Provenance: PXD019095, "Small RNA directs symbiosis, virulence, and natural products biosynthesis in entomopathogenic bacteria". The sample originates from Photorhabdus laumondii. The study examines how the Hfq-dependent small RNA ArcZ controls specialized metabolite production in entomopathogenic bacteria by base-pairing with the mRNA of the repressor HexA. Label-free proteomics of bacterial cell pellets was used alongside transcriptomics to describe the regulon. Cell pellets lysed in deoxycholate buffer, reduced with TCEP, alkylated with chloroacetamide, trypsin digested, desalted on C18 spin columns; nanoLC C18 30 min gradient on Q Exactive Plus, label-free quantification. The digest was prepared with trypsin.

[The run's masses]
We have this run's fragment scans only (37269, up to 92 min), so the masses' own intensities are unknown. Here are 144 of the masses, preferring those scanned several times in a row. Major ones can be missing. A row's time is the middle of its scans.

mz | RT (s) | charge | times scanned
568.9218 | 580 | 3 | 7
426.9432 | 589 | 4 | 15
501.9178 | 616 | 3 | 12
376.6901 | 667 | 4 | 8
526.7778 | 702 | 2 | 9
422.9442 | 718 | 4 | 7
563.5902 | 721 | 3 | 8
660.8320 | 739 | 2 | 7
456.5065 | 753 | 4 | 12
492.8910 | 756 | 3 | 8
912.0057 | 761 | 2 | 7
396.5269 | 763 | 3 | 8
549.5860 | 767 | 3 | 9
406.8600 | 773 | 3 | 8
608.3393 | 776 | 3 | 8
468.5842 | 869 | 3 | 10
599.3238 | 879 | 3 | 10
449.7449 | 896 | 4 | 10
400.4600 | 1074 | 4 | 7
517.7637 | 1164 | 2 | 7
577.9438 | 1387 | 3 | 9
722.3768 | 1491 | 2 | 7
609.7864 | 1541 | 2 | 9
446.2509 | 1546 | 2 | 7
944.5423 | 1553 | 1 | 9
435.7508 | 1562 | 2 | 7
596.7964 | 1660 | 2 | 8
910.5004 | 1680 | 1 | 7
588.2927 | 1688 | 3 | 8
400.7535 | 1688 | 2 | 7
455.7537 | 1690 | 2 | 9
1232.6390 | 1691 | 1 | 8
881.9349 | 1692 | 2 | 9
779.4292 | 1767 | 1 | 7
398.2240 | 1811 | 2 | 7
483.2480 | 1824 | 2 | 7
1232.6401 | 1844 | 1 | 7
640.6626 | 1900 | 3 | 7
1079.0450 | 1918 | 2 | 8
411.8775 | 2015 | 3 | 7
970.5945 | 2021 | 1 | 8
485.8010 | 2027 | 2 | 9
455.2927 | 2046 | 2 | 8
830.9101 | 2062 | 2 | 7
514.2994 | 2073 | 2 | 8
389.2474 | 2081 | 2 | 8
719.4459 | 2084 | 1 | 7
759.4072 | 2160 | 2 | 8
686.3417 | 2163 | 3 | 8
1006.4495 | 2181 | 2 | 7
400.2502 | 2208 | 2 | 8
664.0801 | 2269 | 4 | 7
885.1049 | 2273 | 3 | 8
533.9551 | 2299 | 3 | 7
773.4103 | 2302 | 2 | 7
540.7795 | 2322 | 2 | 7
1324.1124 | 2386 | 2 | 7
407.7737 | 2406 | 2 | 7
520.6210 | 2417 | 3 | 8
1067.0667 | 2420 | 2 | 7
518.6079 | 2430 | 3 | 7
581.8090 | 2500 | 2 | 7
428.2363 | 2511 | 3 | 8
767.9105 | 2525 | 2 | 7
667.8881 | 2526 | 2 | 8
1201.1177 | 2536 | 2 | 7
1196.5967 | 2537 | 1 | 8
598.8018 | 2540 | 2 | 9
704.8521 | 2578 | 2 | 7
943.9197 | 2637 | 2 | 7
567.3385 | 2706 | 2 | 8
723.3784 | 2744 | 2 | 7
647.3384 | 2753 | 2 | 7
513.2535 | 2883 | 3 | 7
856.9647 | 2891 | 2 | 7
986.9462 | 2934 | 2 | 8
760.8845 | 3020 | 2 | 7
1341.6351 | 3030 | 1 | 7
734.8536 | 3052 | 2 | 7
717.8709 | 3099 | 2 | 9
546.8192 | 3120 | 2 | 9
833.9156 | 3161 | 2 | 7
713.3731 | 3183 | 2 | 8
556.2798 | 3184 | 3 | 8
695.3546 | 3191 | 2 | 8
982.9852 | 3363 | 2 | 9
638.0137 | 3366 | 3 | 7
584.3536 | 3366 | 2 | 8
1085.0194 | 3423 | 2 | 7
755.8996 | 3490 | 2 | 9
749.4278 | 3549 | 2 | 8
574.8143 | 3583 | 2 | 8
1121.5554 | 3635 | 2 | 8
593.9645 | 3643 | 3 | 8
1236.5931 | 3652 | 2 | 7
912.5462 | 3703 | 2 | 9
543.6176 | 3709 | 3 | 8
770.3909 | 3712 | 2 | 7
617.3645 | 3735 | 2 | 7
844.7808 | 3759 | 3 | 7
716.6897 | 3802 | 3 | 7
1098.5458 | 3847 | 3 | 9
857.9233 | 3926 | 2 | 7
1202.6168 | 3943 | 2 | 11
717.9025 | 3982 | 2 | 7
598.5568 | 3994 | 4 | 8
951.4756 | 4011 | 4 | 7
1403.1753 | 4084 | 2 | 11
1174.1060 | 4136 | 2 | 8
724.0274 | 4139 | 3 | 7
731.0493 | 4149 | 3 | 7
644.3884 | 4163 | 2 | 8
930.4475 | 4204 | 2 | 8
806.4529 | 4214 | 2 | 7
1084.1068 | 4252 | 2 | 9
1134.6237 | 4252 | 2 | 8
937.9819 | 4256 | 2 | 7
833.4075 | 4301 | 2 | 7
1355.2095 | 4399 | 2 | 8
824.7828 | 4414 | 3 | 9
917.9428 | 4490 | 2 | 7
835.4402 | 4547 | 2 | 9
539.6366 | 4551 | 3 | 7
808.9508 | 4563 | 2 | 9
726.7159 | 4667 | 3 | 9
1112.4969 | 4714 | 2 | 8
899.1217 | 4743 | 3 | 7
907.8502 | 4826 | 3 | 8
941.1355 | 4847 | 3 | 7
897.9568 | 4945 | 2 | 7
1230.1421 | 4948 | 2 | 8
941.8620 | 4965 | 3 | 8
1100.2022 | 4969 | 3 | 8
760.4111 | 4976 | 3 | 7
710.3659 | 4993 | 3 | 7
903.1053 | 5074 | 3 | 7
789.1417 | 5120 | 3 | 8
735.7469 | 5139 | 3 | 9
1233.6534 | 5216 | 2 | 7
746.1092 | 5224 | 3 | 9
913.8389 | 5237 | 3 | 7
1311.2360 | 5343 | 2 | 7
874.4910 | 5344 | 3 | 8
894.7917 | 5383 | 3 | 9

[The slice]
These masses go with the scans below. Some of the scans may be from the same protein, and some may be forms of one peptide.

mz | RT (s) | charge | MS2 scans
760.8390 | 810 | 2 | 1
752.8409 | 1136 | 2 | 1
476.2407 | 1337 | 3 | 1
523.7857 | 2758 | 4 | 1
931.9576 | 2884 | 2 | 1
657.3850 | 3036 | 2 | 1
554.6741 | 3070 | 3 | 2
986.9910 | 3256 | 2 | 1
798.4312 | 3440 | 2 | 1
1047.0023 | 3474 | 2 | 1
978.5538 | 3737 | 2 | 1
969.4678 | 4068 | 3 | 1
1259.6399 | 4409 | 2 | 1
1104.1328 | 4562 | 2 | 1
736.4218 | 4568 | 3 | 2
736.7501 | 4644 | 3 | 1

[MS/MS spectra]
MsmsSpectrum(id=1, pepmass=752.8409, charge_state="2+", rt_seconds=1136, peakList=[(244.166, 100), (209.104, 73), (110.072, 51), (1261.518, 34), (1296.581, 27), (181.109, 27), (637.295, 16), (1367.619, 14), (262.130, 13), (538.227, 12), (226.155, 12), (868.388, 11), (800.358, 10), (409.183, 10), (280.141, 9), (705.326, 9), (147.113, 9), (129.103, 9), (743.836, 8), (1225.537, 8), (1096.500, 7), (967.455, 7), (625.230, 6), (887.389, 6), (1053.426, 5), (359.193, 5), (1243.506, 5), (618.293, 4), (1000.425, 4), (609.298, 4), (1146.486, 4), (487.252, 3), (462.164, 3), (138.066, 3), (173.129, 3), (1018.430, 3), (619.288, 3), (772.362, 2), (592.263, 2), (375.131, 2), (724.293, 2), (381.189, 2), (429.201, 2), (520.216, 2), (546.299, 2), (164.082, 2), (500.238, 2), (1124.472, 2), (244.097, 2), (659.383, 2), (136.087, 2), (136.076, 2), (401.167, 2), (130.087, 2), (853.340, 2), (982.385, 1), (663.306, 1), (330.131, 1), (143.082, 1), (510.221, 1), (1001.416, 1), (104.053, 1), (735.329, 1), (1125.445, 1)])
Peak identities:
mz,ion
147.113,y1 +K
244.166,y2 +P
359.193,y3 +D
487.252,y4 +Q
618.293,y5 +M
705.326,y6 +S
868.388,y7 +Y
967.455,y8 +V
1096.500,y9 +E
1225.537,y10 +E
1296.581,y11 +A
1367.619,y12 +A
209.104,b2 +HA
280.141,b3 +A
409.183,b4 +E
538.227,b5 +E
637.295,b6 +V
800.358,b7 +Y
887.389,b8 +S
1018.430,b9 +M
1146.486,b10 +Q
1261.518,b11 +D
129.103,y1-H2O
130.087,y1-NH3
226.155,y2-H2O
262.130,b3-H2O
520.216,b5-H2O
619.288,b6-H2O
1000.425,b9-H2O
1243.506,b11-H2O
181.109,a2
381.189,a4
609.298,a6
772.362,a7
743.836,precursor-H2O++
143.082,AA internal
244.097,QD internal
330.131,AEE internal
375.131,MQD internal
401.167,AAEE internal
429.201,AEEV internal
462.164,SMQD internal
104.053,immonium M
110.072,immonium H
136.076,immonium Y
1001.416,b9-H2O M+1
Peptide candidates:
* HAAEEVYSMQDPK (prob. 99%)
From: 5'/3'-nucleotidase SurE (surE, Q7N8K4)

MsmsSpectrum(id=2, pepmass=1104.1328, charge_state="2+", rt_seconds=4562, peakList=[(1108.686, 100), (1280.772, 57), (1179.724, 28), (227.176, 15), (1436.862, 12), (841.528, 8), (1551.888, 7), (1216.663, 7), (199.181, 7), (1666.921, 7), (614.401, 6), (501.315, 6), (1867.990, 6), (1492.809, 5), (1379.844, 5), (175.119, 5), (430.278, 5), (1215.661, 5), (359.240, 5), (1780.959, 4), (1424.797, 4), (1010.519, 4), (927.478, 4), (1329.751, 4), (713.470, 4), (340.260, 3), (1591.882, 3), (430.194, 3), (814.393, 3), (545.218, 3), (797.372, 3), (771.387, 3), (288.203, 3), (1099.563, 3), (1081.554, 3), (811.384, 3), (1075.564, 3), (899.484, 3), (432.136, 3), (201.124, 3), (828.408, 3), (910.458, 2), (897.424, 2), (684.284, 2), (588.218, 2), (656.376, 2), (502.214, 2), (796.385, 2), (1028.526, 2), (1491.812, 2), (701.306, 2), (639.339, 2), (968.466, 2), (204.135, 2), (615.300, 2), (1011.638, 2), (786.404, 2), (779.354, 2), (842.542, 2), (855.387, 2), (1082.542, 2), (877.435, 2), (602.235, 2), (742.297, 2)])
Peak identities:
mz,ion
175.119,y1 +R
288.203,y2 +L
359.240,y3 +A
430.278,y4 +A
501.315,y5 +A
614.401,y6 +L
713.470,y7 +V
841.528,y8 +Q
1011.638,y10 +GI
1108.686,y11 +P
1179.724,y12 +A
1280.772,y13 +T
1379.844,y14 +V
1436.862,y15 +G
1551.888,y16 +D
1666.921,y17 +D
1780.959,y18 +N
1867.990,y19 +S
227.176,b2 +IL
340.260,b3 +L
771.387,b7
828.408,b8 +G
927.478,b9 +V
1028.526,b10 +T
1099.563,b11 +A
639.339,b6-NH3
811.384,b8-NH3
910.458,b9-NH3
1010.519,b10-H2O
1081.554,b11-H2O
1082.542,b11-NH3
199.181,a2
899.484,a9
201.124,LS internal
430.194,LSND internal
432.136,SNDD internal
842.542,y8 M+1
Peptide candidates:
* ILLSNDDGVTAPGIQVLAAALR (prob. 90%)
From: 5'/3'-nucleotidase SurE (surE, Q7N8K4)

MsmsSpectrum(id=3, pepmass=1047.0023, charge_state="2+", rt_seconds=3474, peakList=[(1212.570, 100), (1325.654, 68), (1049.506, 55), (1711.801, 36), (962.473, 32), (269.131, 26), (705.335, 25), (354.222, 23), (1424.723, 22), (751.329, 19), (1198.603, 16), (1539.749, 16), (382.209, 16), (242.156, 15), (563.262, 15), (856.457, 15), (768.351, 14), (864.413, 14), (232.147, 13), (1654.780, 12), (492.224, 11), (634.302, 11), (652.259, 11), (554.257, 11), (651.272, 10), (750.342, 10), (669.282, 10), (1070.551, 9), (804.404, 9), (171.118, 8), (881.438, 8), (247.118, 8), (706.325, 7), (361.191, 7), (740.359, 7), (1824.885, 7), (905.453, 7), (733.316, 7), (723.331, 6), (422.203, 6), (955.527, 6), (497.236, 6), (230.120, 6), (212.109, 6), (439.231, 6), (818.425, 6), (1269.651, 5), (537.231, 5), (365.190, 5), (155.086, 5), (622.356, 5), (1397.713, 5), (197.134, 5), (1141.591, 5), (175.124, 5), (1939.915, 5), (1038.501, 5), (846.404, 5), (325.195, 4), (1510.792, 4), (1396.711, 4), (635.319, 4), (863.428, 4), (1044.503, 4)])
Peak identities:
mz,ion
492.224,y4
563.262,y5 +A
634.302,y6 +A
705.335,y7 +A
804.404,y8 +V
905.453,y9 +T
962.473,y10 +G
1049.506,y11 +S
1212.570,y12 +Y
1325.654,y13 +I
1424.723,y14 +V
1539.749,y15 +D
1654.780,y16 +D
1711.801,y17 +G
1824.885,y18 +L
382.209,b4
439.231,b5 +G
554.257,b6 +D
669.282,b7 +D
768.351,b8 +V
881.438,b9 +I
1044.503,b10 +Y
422.203,b5-NH3
537.231,b6-NH3
651.272,b7-H2O
652.259,b7-NH3
750.342,b8-H2O
751.329,b8-NH3
863.428,b9-H2O
864.413,b9-NH3
740.359,a8
497.236,PNLGD internal
Peptide candidates:
* GPNLGDDVIYSGTVAAAMEGR (prob. 99%)
From: 5'/3'-nucleotidase SurE (surE, Q7N8K4)

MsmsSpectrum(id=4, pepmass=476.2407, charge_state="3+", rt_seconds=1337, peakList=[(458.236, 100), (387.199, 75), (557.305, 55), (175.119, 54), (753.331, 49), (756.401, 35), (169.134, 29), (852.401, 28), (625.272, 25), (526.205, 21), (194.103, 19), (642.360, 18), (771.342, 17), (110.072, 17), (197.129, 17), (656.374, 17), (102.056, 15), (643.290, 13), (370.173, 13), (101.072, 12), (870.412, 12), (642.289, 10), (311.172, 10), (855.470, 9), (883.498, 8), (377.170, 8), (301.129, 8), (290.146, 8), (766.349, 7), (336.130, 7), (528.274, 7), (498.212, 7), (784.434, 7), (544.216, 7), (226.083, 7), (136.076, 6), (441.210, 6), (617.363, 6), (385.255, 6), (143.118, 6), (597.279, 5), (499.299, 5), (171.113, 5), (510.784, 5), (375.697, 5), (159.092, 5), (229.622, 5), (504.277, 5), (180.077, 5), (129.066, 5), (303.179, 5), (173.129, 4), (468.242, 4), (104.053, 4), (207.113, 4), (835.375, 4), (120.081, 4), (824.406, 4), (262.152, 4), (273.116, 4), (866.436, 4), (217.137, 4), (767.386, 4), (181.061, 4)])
Peak identities:
mz,ion
175.119,y1 +R
290.146,y2 +D
387.199,y3 +P
194.103,y3++
458.236,y4 +A
229.622,y4++
557.305,y5 +V
656.374,y6 +V
784.434,y7 +Q
883.498,y8 +V
510.784,y9++ +H
544.216,b4
643.290,b5 +V
771.342,b6 +Q
870.412,b7 +V
370.173,y3-NH3
441.210,y4-NH3
226.083,b2-H2O
526.205,b4-H2O
625.272,b5-H2O
753.331,b6-H2O
377.170,b6-H2O++
852.401,b7-H2O
102.056,a1
143.118,VA-CO internal
171.113,VA internal
301.129,YH internal
101.072,immonium Q
110.072,immonium H
136.076,immonium Y
Peptide candidates:
* ENYHVQVVAPDR (prob. 99%)
From: 5'/3'-nucleotidase SurE (surE, Q7N8K4)

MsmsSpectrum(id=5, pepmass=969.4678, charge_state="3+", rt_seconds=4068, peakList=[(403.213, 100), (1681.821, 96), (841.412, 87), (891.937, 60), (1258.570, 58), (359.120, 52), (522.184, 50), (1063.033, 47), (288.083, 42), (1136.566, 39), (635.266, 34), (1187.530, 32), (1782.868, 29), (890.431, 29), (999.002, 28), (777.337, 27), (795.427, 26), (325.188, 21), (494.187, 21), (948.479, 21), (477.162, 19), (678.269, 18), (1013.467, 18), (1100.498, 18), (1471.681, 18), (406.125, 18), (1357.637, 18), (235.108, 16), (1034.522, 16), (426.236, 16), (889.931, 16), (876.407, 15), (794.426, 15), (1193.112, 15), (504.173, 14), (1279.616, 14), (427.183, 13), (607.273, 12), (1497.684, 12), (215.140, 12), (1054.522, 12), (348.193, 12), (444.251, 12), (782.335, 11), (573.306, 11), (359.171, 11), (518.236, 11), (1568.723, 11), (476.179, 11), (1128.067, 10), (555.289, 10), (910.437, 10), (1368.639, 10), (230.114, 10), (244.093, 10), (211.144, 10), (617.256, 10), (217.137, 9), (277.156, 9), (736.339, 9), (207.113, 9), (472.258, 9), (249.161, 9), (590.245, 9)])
Peak identities:
mz,ion
403.213,y3 +PMR
518.236,y4 +D
678.269,y5 +C[Carbamidomethyl]
777.337,y6 +V
876.407,y7 +V
1013.467,y8 +H
1100.498,y9 +S
1187.530,y10 +S
1258.570,y11 +A
1357.637,y12 +V
1471.681,y13 +N
736.339,y13++
1681.821,y15 +PL
841.412,y15++
1782.868,y16 +T
891.937,y16++
948.479,y17++ +I
999.002,y18++ +T
1034.522,y19++ +A
1063.033,y20++ +G
1136.566,y21++ +F
1193.112,y22++ +L
288.083,b3 +DGD
359.120,b4 +A
522.184,b5 +Y
635.266,b6 +L
782.335,b7 +F
1054.522,y20-NH3++
504.173,b5-H2O
617.256,b6-H2O
494.187,a5
607.273,a6
207.113,AY-CO internal
211.144,PL internal
215.140,TI internal
230.114,GAT internal
235.108,AY internal
244.093,GDA internal
249.161,YL-CO internal
277.156,YL internal
325.188,PLN internal
348.193,AYL internal
359.171,VVC[Carbamidomethyl] internal
426.236,TPLN internal
Peptide candidates:
* DGDAYLFGATITPLNVASSHVVC[Carbamidomethyl]DPMR (prob. 99%)
From: SsrA-binding protein (smpB, Q7N1U1)

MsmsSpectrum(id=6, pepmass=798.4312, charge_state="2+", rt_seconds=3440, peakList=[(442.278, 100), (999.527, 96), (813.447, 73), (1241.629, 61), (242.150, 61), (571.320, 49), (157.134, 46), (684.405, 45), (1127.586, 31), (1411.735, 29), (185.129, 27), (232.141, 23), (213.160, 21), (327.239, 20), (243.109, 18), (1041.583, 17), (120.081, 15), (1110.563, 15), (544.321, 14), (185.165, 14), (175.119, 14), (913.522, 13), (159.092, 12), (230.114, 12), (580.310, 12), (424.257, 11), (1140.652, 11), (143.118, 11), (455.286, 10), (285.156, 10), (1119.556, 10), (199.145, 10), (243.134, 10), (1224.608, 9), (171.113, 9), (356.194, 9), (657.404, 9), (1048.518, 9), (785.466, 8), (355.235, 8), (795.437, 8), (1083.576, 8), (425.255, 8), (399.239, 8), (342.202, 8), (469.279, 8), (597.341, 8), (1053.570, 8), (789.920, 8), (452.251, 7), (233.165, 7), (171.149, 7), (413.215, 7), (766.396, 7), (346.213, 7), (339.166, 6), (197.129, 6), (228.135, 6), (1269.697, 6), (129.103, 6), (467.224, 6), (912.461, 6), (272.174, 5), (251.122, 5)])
Peak identities:
mz,ion
175.119,y1 +R
232.141,y2 +G
442.278,y4 +PI
571.320,y5 +E
684.405,y6 +I
813.447,y7 +E
999.527,y8 +W
1127.586,y9 +Q
1241.629,y10 +N
1411.735,y12 +GL
185.129,b2 +AI
242.150,b3 +G
355.235,b4 +L
469.279,b5 +N
597.341,b6 +Q
912.461,b8 +WE
425.255,y4-NH3
795.437,y7-H2O
1110.563,y9-NH3
1224.608,y10-NH3
452.251,b5-NH3
580.310,b6-NH3
766.396,b7-NH3
157.134,a2
327.239,a4
789.920,precursor-NH3++
143.118,IG-CO internal
171.113,IG internal
228.135,LN internal
243.109,NQ internal
243.134,EI internal
285.156,GLN internal
356.194,LNQ internal
413.215,GLNQ internal
159.092,immonium W
Peptide candidates:
* AIGLNQWEIEPIGR (prob. 99%)
From: AMP-binding protein (GPY51_13705, A0A6L9JTI8)

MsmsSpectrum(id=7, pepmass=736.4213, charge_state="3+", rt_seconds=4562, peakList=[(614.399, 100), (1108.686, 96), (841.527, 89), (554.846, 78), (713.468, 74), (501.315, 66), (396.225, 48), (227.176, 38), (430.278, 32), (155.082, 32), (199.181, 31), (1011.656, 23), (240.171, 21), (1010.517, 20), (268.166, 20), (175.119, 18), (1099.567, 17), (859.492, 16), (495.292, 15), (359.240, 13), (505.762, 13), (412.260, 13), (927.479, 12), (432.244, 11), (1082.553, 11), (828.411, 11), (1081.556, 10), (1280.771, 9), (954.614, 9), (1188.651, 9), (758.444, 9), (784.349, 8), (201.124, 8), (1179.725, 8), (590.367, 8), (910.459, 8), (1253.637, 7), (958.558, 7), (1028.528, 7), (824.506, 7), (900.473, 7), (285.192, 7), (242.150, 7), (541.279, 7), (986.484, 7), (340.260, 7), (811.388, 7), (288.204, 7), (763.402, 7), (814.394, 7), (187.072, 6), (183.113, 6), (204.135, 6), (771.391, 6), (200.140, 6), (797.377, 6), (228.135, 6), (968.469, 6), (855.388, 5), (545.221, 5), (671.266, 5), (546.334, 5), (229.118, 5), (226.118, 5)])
Same neutral mass as scan 2, in a different charge state and at about the same time. Recurring here: scan 2's y4, y5, y6, y7, y8, y11, y12 and y13.
Peak identities:
mz,ion
175.119,y1 +R
288.204,y2 +L
359.240,y3 +A
430.278,y4 +A
501.315,y5 +A
614.399,y6 +L
713.468,y7 +V
841.527,y8 +Q
954.614,y9 +I
1108.686,y11 +PG
554.846,y11++
1179.725,y12 +A
590.367,y12++
1280.771,y13 +T
227.176,b2 +IL
340.260,b3 +L
771.391,b7
828.411,b8 +G
927.479,b9 +V
1028.528,b10 +T
1099.567,b11 +A
1253.637,b13 +PG
824.506,y8-NH3
546.334,y11-NH3++
811.388,b8-NH3
910.459,b9-NH3
1010.517,b10-H2O
1081.556,b11-H2O
199.181,a2
155.082,PG internal
183.113,LS-H2O internal
200.140,QV-CO internal
201.124,LS internal
226.118,APG internal
228.135,QV internal
242.150,IQ internal
268.166,PGI internal
396.225,PGIQ internal
412.260,QVLA internal
495.292,PGIQV internal
1082.553,b11-H2O M+1
Peptide candidates:
* ILLSNDDGVTAPGIQVLAAALR (prob. 99%)
From: 5'/3'-nucleotidase SurE (surE, Q7N8K4)

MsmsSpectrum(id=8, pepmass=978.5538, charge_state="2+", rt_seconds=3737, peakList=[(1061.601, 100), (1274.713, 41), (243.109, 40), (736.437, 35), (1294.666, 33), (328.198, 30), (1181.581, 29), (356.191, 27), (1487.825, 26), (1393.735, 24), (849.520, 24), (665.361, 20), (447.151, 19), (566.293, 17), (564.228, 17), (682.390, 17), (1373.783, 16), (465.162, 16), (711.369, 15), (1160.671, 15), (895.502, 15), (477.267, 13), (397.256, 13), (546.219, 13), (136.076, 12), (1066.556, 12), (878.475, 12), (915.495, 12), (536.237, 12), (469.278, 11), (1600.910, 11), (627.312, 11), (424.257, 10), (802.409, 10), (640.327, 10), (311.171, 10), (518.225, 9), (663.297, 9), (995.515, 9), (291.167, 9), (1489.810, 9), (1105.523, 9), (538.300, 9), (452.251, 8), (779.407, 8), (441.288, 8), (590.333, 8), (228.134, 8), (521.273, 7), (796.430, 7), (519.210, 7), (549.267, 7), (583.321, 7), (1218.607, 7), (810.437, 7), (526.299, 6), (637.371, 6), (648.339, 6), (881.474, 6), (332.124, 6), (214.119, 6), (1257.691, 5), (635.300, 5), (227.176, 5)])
Peak identities:
mz,ion
397.256,y3 +HIK
526.299,y4 +E
736.437,y6 +PL
849.520,y7 +L
1061.601,y9 +PD
1160.671,y10 +V
1274.713,y11 +N
1373.783,y12 +V
1487.825,y13 +N
1600.910,y14 +L
243.109,b3 +AGN
356.191,b4 +I
469.278,b5 +L
583.321,b6 +N
682.390,b7 +V
796.430,b8 +N
895.502,b9 +V
1257.691,y11-NH3
452.251,b5-NH3
566.293,b6-NH3
665.361,b7-NH3
779.407,b8-NH3
878.475,b9-NH3
328.198,a4
441.288,a5
214.119,NV internal
227.176,IL internal
228.134,NI internal
311.171,NVP internal
590.333,PLEHI internal
Peptide candidates:
* AGNILNVNVPDLPLEHIK (prob. 99%)
From: 5'/3'-nucleotidase SurE (surE, Q7N8K4)
Likely interfering peptide: EGYDVVIDANAVAYSVSGK (2+, m/z 978.98): y3 291.167, b4 465.162, y5 477.267, b5 564.228, y6 640.327, b6 663.297, y7 711.369, y8 810.437, y9 881.474, y10 995.515, y11 1066.556, y12 1181.581, y13 1294.666, y14 1393.735

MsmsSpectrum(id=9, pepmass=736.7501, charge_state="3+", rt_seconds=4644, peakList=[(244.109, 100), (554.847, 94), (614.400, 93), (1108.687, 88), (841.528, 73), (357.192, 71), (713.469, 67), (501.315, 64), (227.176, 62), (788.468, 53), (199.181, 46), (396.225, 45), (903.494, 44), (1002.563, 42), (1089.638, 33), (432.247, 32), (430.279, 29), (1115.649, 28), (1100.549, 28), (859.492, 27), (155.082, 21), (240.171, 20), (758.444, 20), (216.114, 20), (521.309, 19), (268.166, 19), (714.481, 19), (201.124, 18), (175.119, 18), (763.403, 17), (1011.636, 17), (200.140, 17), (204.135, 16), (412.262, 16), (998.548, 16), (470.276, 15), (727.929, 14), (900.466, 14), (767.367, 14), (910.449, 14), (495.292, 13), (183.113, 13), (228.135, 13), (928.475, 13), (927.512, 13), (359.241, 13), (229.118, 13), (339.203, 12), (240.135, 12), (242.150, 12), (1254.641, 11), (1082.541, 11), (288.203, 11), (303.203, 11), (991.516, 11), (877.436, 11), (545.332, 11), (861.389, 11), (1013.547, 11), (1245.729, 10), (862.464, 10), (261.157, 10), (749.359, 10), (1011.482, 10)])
Relative to scan 2, the neutral mass is about 0.98 Da heavier. Shared peaks include scan 2's y3, y4, y5, y6, y7, y8, y10 and y11. Moved by the same mass: scan 2's b11 to 1100.549.
Peak identities:
mz,ion
175.119,y1 +R
288.203,y2 +L
359.241,y3 +A
430.279,y4 +A
501.315,y5 +A
614.400,y6 +L
713.469,y7 +V
841.528,y8 +Q
1011.636,y10 +GI
1108.687,y11 +P
554.847,y11++
227.176,b2 +IL
1100.549,b11
412.262,y4-H2O
910.449,b9-H2O
1082.541,b11-H2O
199.181,a2
155.082,PG internal
183.113,LS-H2O internal
200.140,QV-CO internal
201.124,LS internal
228.135,QV internal
242.150,IQ internal
268.166,PGI internal
339.203,APGI internal
396.225,PGIQ internal
495.292,PGIQV internal
714.481,y7 M+1
Peptide candidates:
* ILLSN[Deamidated]DDGVTAPGIQVLAAALR (prob. 85%)
From: 5'/3'-nucleotidase SurE (surE, Q7N8K4)

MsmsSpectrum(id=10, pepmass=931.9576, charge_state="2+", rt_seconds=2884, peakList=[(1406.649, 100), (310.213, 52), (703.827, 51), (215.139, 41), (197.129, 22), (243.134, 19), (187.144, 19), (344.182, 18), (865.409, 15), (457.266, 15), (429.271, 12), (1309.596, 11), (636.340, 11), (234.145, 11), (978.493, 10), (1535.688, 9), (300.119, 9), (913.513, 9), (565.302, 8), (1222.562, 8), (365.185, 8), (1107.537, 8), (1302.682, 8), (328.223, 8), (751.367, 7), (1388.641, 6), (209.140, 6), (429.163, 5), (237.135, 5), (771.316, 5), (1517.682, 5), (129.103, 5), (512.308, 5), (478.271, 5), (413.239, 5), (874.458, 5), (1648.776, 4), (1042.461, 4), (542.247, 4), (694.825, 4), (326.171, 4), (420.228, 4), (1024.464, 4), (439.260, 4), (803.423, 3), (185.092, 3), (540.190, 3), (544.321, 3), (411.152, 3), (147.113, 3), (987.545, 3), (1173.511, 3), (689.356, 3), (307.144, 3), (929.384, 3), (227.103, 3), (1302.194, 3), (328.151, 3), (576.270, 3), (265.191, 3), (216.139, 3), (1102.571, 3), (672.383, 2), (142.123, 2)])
Peak identities:
mz,ion
147.113,y1 +K
234.145,y2 +S
365.185,y3 +M
478.271,y4 +L
565.302,y5 +S
636.340,y6 +A
751.367,y7 +D
865.409,y8 +N
978.493,y9 +L
1107.537,y10 +E
1222.562,y11 +D
1309.596,y12 +S
1406.649,y13 +P
703.827,y13++
1535.688,y14 +E
1648.776,y15 +L
215.139,b2 +IT
328.223,b3 +L
457.266,b4 +E
129.103,y1-H2O
216.139,y2-H2O
1388.641,y13-H2O
694.825,y13-H2O++
1517.682,y14-H2O
197.129,b2-H2O
310.213,b3-H2O
439.260,b4-H2O
187.144,a2
429.271,a4
185.092,PS internal
227.103,EP internal
243.134,LE internal
300.119,PSD internal
326.171,TLE-H2O internal
344.182,TLE internal
429.163,EPSD internal
542.247,PSDEL internal
Peptide candidates:
* ITLEPSDELNDASLMSK (prob. 99%)
From: AMP-binding protein (GPY51_13705, A0A6L9JTI8)

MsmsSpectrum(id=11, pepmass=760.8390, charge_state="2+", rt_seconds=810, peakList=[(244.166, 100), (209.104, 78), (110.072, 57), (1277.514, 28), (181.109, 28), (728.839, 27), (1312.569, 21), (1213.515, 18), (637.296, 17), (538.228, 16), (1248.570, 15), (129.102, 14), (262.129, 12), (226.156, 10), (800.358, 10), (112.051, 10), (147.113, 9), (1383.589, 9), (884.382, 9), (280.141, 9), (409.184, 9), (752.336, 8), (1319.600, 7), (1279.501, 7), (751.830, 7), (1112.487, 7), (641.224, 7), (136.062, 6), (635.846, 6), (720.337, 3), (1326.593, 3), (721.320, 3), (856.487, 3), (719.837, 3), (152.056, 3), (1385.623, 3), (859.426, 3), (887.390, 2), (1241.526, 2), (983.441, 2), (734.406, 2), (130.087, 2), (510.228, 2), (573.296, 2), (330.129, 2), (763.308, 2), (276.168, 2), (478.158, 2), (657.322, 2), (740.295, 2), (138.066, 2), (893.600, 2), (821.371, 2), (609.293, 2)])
Compared with scan 1, this peptide measures about 16.00 Da heavier. Shared peaks include that scan's b3, b4, b5, b6, b7, b8, y1 and y2. Moved by the same mass: scan 1's b11 to 1277.514, y6 to 721.320, y7 to 884.382, y9 to 1112.487, y10 to 1241.526.
Peak identities:
mz,ion
147.113,y1 +K
244.166,y2 +P
721.320,y6
884.382,y7 +Y
1112.487,y9 +EV
1241.526,y10 +E
1312.569,y11 +A
209.104,b2 +HA
280.141,b3 +A
409.184,b4 +E
538.228,b5 +E
637.296,b6 +V
800.358,b7 +Y
887.390,b8 +S
1277.514,b11 +M[Oxidation]QD
129.102,y1-H2O
130.087,y1-NH3
226.156,y2-H2O
657.322,y6-CH4SO
1248.570,y11-CH4SO
1319.600,y12-CH4SO
262.129,b3-H2O
1213.515,b11-CH4SO
181.109,a2
510.228,a5
609.293,a6
728.839,precursor-CH4SO++
751.830,precursor-H2O++
330.129,AEE internal
478.158,SM[Oxidation]QD internal
110.072,immonium H
752.336,precursor-H2O++ M+1
Peptide candidates:
* HAAEEVYSM[Oxidation]QDPK (prob. 99%)
From: 5'/3'-nucleotidase SurE (surE, Q7N8K4)

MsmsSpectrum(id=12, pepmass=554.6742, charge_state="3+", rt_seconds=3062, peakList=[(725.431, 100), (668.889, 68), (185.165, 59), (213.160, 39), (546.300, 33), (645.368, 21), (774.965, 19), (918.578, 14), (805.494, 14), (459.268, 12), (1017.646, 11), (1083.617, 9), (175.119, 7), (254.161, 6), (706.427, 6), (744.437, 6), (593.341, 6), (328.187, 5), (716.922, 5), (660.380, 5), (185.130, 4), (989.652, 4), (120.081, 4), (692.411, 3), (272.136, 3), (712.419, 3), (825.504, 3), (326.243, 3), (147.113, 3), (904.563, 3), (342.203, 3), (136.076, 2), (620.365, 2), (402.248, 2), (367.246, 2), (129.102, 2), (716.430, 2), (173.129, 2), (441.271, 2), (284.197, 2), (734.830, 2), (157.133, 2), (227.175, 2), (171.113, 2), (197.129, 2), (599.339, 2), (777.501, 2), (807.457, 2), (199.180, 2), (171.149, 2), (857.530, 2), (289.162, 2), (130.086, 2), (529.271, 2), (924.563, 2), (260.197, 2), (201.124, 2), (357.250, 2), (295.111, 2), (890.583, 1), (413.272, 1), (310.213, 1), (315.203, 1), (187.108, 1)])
Peak identities:
mz,ion
175.119,y1 +R
289.162,y2 +N
402.248,y3 +I
459.268,y4 +G
546.300,y5 +S
645.368,y6 +V
744.437,y7 +V
1083.617,y10 +PEI
620.365,y11++ +R
668.889,y12++ +P
725.431,y13++ +L
774.965,y14++ +V
213.160,b2 +LV
326.243,b3 +L
805.494,b7
918.578,b8 +I
1017.646,b9 +V
272.136,y2-NH3
529.271,y5-NH3
660.380,y12-NH3++
716.430,y13-H2O++
716.922,y13-NH3++
185.165,a2
777.501,a7
890.583,a8
989.652,a9
171.113,GI internal
187.108,VS internal
254.161,PR internal
310.213,VLP internal
342.203,EIV internal
367.246,LPR internal
441.271,EIVV internal
593.341,PRPEI internal
692.411,PRPEIV internal
Peptide candidates:
* LVLPRPEIVVSGINR (prob. 99%)
From: 5'/3'-nucleotidase SurE (surE, Q7N8K4)
Likely interfering peptide: LAVLLAHLMK (2+, m/z 554.85): y1 147.113, b2 185.130, b3 284.197, y5 599.339, y6 712.419, y7 825.504, y8 924.563

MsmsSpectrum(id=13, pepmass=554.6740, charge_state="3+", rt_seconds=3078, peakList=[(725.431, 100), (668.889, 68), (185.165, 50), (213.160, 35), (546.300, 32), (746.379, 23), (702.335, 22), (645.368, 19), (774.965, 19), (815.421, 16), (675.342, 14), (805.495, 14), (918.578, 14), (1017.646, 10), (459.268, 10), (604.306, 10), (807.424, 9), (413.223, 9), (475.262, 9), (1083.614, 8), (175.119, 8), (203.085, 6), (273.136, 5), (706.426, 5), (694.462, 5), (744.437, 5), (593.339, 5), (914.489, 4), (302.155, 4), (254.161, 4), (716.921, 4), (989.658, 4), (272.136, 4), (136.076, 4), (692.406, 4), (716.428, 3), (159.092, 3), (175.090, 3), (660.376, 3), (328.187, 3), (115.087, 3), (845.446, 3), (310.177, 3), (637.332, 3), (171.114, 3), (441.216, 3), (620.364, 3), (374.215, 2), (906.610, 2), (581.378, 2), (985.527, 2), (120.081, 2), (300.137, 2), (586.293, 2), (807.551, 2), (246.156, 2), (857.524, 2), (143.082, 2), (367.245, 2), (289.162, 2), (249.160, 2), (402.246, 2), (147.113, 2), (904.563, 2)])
The same precursor as scan 12 and at about the same time. Shared peaks include that scan's y5, y6, y7, y10, y11++, y12++, y13++ and y14++.
Peak identities:
mz,ion
175.119,y1 +R
289.162,y2 +N
402.246,y3 +I
459.268,y4 +G
546.300,y5 +S
645.368,y6 +V
744.437,y7 +V
857.524,y8 +I
1083.614,y10 +PE
620.364,y11++ +R
668.889,y12++ +P
725.431,y13++ +L
774.965,y14++ +V
213.160,b2 +LV
805.495,b7
918.578,b8 +I
1017.646,b9 +V
272.136,y2-NH3
660.376,y12-NH3++
716.428,y13-H2O++
716.921,y13-NH3++
185.165,a2
989.658,a9
171.114,GI internal
254.161,PR internal
367.245,LPR internal
593.339,PRPEI internal
692.406,PRPEIV internal
Peptide candidates:
* LVLPRPEIVVSGINR (prob. 99%)
From: 5'/3'-nucleotidase SurE (surE, Q7N8K4)
Likely interfering peptide: WRPFDIVAAETQAR (3+, m/z 553.96): y2 246.156, y3 374.215, y4 475.262, y5 604.306, y6 675.342, b5 702.335, y7 746.379, b6 815.421, y8 845.446, b7 914.489, b8 985.527

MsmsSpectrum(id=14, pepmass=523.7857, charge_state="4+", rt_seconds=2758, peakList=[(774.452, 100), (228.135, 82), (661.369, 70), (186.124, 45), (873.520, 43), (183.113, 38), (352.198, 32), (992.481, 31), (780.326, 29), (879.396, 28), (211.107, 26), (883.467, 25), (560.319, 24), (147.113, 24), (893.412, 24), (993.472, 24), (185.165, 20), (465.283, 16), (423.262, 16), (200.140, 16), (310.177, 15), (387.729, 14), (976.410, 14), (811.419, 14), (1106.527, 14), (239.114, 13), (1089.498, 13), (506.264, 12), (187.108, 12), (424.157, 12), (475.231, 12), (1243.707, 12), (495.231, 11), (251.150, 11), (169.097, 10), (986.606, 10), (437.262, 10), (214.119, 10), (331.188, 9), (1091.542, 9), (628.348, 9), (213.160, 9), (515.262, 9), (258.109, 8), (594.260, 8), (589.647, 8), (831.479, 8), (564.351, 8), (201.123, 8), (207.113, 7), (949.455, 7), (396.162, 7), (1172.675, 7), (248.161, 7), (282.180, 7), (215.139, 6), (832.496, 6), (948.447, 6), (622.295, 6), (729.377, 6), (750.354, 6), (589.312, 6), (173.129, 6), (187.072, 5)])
Peak identities:
mz,ion
147.113,y1 +K
310.177,y2 +Y
423.262,y3 +L
560.319,y4 +H
661.369,y5 +T
331.188,y5++
774.452,y6 +I
387.729,y6++
873.520,y7 +V
437.262,y7++
986.606,y8 +L
1172.675,y10 +GE
1243.707,y11 +A
883.467,y16++
589.312,y16+++
228.135,b2 +LN
750.354,b7
1106.527,b11
211.107,b2-NH3
1089.498,b11-NH3
200.140,a2
185.165,LV-CO internal
186.124,NV-CO internal
187.072,GE internal
213.160,LV internal
214.119,NV internal
215.139,IT internal
239.114,TH internal
251.150,HL internal
258.109,AGE internal
352.198,ITH internal
424.157,GDNH internal
465.283,ITHL internal
515.262,THLY internal
589.647,y16+++ M+1
Peptide candidates:
* LNVGDNHVAGELVITHLYK (prob. 99%)
From: AMP-binding protein (GPY51_13705, A0A6L9JTI8)

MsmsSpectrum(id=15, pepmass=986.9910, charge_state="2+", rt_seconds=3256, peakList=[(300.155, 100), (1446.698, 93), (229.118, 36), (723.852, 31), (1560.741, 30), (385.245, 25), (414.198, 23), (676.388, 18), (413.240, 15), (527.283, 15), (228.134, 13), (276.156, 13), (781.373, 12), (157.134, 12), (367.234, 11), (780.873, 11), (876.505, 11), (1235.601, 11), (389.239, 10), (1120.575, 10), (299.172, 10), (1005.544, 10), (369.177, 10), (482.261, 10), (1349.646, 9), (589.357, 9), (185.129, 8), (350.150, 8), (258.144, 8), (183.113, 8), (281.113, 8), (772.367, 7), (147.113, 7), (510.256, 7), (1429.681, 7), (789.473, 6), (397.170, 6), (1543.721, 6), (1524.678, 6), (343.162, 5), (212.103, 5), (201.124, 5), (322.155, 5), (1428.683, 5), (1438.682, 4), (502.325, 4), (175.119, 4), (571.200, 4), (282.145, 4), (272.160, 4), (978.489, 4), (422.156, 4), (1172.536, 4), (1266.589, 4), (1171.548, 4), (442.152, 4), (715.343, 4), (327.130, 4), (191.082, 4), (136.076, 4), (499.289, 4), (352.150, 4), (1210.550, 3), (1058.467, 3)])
Peak identities:
mz,ion
147.113,y1 +K
276.156,y2 +E
389.239,y3 +I
502.325,y4 +L
589.357,y5 +S
676.388,y6 +S
789.473,y7 +L
876.505,y8 +S
1005.544,y9 +E
1120.575,y10 +D
1235.601,y11 +D
1349.646,y12 +N
1446.698,y13 +P
723.852,y13++
1560.741,y14 +N
780.873,y14++
229.118,b2 +LD
300.155,b3 +A
413.240,b4 +I
527.283,b5 +N
258.144,y2-H2O
1428.683,y13-H2O
1429.681,y13-NH3
715.343,y13-NH3++
1543.721,y14-NH3
772.367,y14-NH3++
282.145,b3-H2O
510.256,b5-NH3
201.124,a2
272.160,a3
385.245,a4
499.289,a5
157.134,AI-CO internal
185.129,AI internal
212.103,NP internal
228.134,IN internal
299.172,AIN internal
327.130,PND internal
414.198,DAIN internal
442.152,PNDD internal
571.200,PNDDE internal
781.373,y14++ M+1
Peptide candidates:
* LDAINPNDDESLSSLIEK (prob. 99%)
From: AMP-binding protein (GPY51_13705, A0A6L9JTI8)

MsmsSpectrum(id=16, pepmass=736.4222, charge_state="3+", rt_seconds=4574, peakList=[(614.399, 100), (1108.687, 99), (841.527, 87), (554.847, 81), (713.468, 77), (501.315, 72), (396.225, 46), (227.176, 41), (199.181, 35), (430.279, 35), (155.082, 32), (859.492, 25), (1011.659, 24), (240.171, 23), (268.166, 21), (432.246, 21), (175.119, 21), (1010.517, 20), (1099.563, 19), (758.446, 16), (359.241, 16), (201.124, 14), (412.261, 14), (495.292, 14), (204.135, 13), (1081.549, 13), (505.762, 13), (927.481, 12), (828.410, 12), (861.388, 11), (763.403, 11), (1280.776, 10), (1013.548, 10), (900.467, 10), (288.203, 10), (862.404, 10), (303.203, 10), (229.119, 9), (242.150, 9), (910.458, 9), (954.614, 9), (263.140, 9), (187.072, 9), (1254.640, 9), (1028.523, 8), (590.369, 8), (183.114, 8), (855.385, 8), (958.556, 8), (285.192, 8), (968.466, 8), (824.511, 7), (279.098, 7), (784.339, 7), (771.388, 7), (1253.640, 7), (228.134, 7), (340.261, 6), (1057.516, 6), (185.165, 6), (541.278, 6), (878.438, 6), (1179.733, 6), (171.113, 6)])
The same precursor as scan 7 and at about the same time. The peaks in common include that scan's y7, y8, y9, y11, y11++, y12, y12++ and y13.
Peak identities:
mz,ion
175.119,y1 +R
288.203,y2 +L
359.241,y3 +A
430.279,y4 +A
501.315,y5 +A
614.399,y6 +L
713.468,y7 +V
841.527,y8 +Q
954.614,y9 +I
1108.687,y11 +PG
554.847,y11++
1179.733,y12 +A
590.369,y12++
1280.776,y13 +T
227.176,b2 +IL
340.261,b3 +L
771.388,b7
828.410,b8 +G
927.481,b9 +V
1028.523,b10 +T
1099.563,b11 +A
1253.640,b13 +PG
412.261,y4-H2O
910.458,b9-NH3
1010.517,b10-H2O
1081.549,b11-H2O
199.181,a2
155.082,PG internal
171.113,GI internal
183.114,LS-H2O internal
201.124,LS internal
228.134,QV internal
242.150,IQ internal
268.166,PGI internal
396.225,PGIQ internal
495.292,PGIQV internal
1254.640,b13 M+1
Peptide candidates:
* ILLSNDDGVTAPGIQVLAAALR (prob. 99%)
From: 5'/3'-nucleotidase SurE (surE, Q7N8K4)

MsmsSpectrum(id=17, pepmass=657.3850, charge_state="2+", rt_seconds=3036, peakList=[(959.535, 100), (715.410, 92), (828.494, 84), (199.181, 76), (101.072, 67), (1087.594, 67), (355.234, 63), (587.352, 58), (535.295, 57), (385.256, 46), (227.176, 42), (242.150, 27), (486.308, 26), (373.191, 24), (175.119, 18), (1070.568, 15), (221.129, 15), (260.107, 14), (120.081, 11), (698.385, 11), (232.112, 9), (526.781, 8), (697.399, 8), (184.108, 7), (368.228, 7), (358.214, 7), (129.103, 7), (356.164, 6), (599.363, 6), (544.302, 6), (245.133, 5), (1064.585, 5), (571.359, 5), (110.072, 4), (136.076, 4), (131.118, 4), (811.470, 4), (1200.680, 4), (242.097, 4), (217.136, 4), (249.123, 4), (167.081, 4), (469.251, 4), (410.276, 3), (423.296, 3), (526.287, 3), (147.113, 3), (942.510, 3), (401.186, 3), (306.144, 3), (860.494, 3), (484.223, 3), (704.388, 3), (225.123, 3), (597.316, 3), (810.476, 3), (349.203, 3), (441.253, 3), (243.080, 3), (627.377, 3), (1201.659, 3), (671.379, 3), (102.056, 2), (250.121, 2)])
Peak identities:
mz,ion
175.119,y1 +R
385.256,y3 +PL
486.308,y4 +T
587.352,y5 +T
715.410,y6 +Q
959.535,y8 +ML
1087.594,y9 +Q
544.302,y9++
1200.680,y10 +L
227.176,b2 +LL
355.234,b3 +Q
599.363,b5 +ML
368.228,y3-NH3
697.399,y6-H2O
698.385,y6-NH3
349.203,y6-H2O++
942.510,y8-NH3
1070.568,y9-NH3
535.295,y9-H2O++
469.251,b4-NH3
199.181,a2
571.359,a5
217.136,ML-CO internal
232.112,QM-CO internal
242.150,LQ internal
245.133,ML internal
260.107,QM internal
373.191,LQM internal
101.072,immonium Q
Peptide candidates:
* LLQMLQTTPLR (prob. 99%)
From: 5'/3'-nucleotidase SurE (surE, Q7N8K4)

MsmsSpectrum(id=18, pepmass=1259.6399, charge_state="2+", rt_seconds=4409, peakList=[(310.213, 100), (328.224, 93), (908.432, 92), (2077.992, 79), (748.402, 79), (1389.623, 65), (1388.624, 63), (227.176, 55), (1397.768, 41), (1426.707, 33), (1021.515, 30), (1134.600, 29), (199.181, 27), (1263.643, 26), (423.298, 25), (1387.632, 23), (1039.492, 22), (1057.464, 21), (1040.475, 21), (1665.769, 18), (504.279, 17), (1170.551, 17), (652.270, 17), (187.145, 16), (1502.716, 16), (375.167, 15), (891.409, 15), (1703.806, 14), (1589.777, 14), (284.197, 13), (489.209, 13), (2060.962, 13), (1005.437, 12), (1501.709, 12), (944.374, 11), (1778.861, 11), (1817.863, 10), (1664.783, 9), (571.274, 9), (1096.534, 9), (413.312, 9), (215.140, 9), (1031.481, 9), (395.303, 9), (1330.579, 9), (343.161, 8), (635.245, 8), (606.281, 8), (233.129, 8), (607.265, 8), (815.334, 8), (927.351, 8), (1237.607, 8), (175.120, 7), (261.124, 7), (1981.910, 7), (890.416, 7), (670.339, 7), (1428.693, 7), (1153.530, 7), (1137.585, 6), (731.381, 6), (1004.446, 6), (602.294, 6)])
Peak identities:
mz,ion
504.279,y4
748.402,y6 +PF
908.432,y7 +C[Carbamidomethyl]
1021.515,y8 +I
1134.600,y9 +L
1263.643,y10 +E
1426.707,y11 +Y
1589.777,y12 +Y
1703.806,y13 +N
1817.863,y14 +N
2077.992,y16 +PY
1039.492,y16++
227.176,b2 +LI
328.224,b3 +T
731.381,y6-NH3
890.416,y7-H2O
891.409,y7-NH3
2060.962,y16-NH3
310.213,b3-H2O
423.298,b4-H2O
199.181,a2
187.145,IT-CO internal
215.140,IT internal
233.129,PY-CO internal
261.124,PY internal
375.167,PYN internal
489.209,PYNN internal
602.294,PFTQQ internal
652.270,PYNNY internal
815.334,PYNNYY internal
Peptide candidates:
* LITIPYNNYYELIC[Carbamidomethyl]PFTQQK (prob. 99%)
From: AMP-binding protein (GPY51_13705, A0A6L9JTI8)

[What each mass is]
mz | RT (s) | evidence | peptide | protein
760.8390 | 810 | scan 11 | HAAEEVYSM[Oxidation]QDPK | surE
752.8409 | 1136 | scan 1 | HAAEEVYSMQDPK | surE
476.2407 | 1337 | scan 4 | ENYHVQVVAPDR | surE
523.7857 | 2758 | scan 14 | LNVGDNHVAGELVITHLYK | AMP-binding protein (A0A6L9JTI8)
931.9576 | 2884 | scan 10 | ITLEPSDELNDASLMSK | AMP-binding protein (A0A6L9JTI8)
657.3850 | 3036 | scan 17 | LLQMLQTTPLR | surE
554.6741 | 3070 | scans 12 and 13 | LVLPRPEIVVSGINR | surE
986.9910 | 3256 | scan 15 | LDAINPNDDESLSSLIEK | AMP-binding protein (A0A6L9JTI8)
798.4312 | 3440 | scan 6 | AIGLNQWEIEPIGR | AMP-binding protein (A0A6L9JTI8)
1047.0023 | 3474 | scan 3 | GPNLGDDVIYSGTVAAAMEGR | surE
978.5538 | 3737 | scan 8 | AGNILNVNVPDLPLEHIK | surE
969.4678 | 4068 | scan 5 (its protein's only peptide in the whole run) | DGDAYLFGATITPLNVASSHVVC[Carbamidomethyl]DPMR | smpB (rests on one peptide)
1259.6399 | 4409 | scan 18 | LITIPYNNYYELIC[Carbamidomethyl]PFTQQK | AMP-binding protein (A0A6L9JTI8)
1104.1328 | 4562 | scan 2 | ILLSNDDGVTAPGIQVLAAALR | surE
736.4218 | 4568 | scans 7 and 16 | ILLSNDDGVTAPGIQVLAAALR | surE
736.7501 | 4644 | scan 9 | ILLSN[Deamidated]DDGVTAPGIQVLAAALR | surE

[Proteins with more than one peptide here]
- Scans 1, 2, 3, 4, 7, 8, 9, 11, 12, 13, 16 and 17: 7 peptides of 5'/3'-nucleotidase SurE (surE, Q7N8K4). These scans cover residues 4-37, 80-115, 142-170 and 181-193 of its 254 residues.
- Scans 6, 10, 14, 15 and 18: 5 peptides of AMP-binding protein (GPY51_13705, A0A6L9JTI8). These scans cover residues 59-76, 274-312, 330-343 and 389-405 of its 467 residues.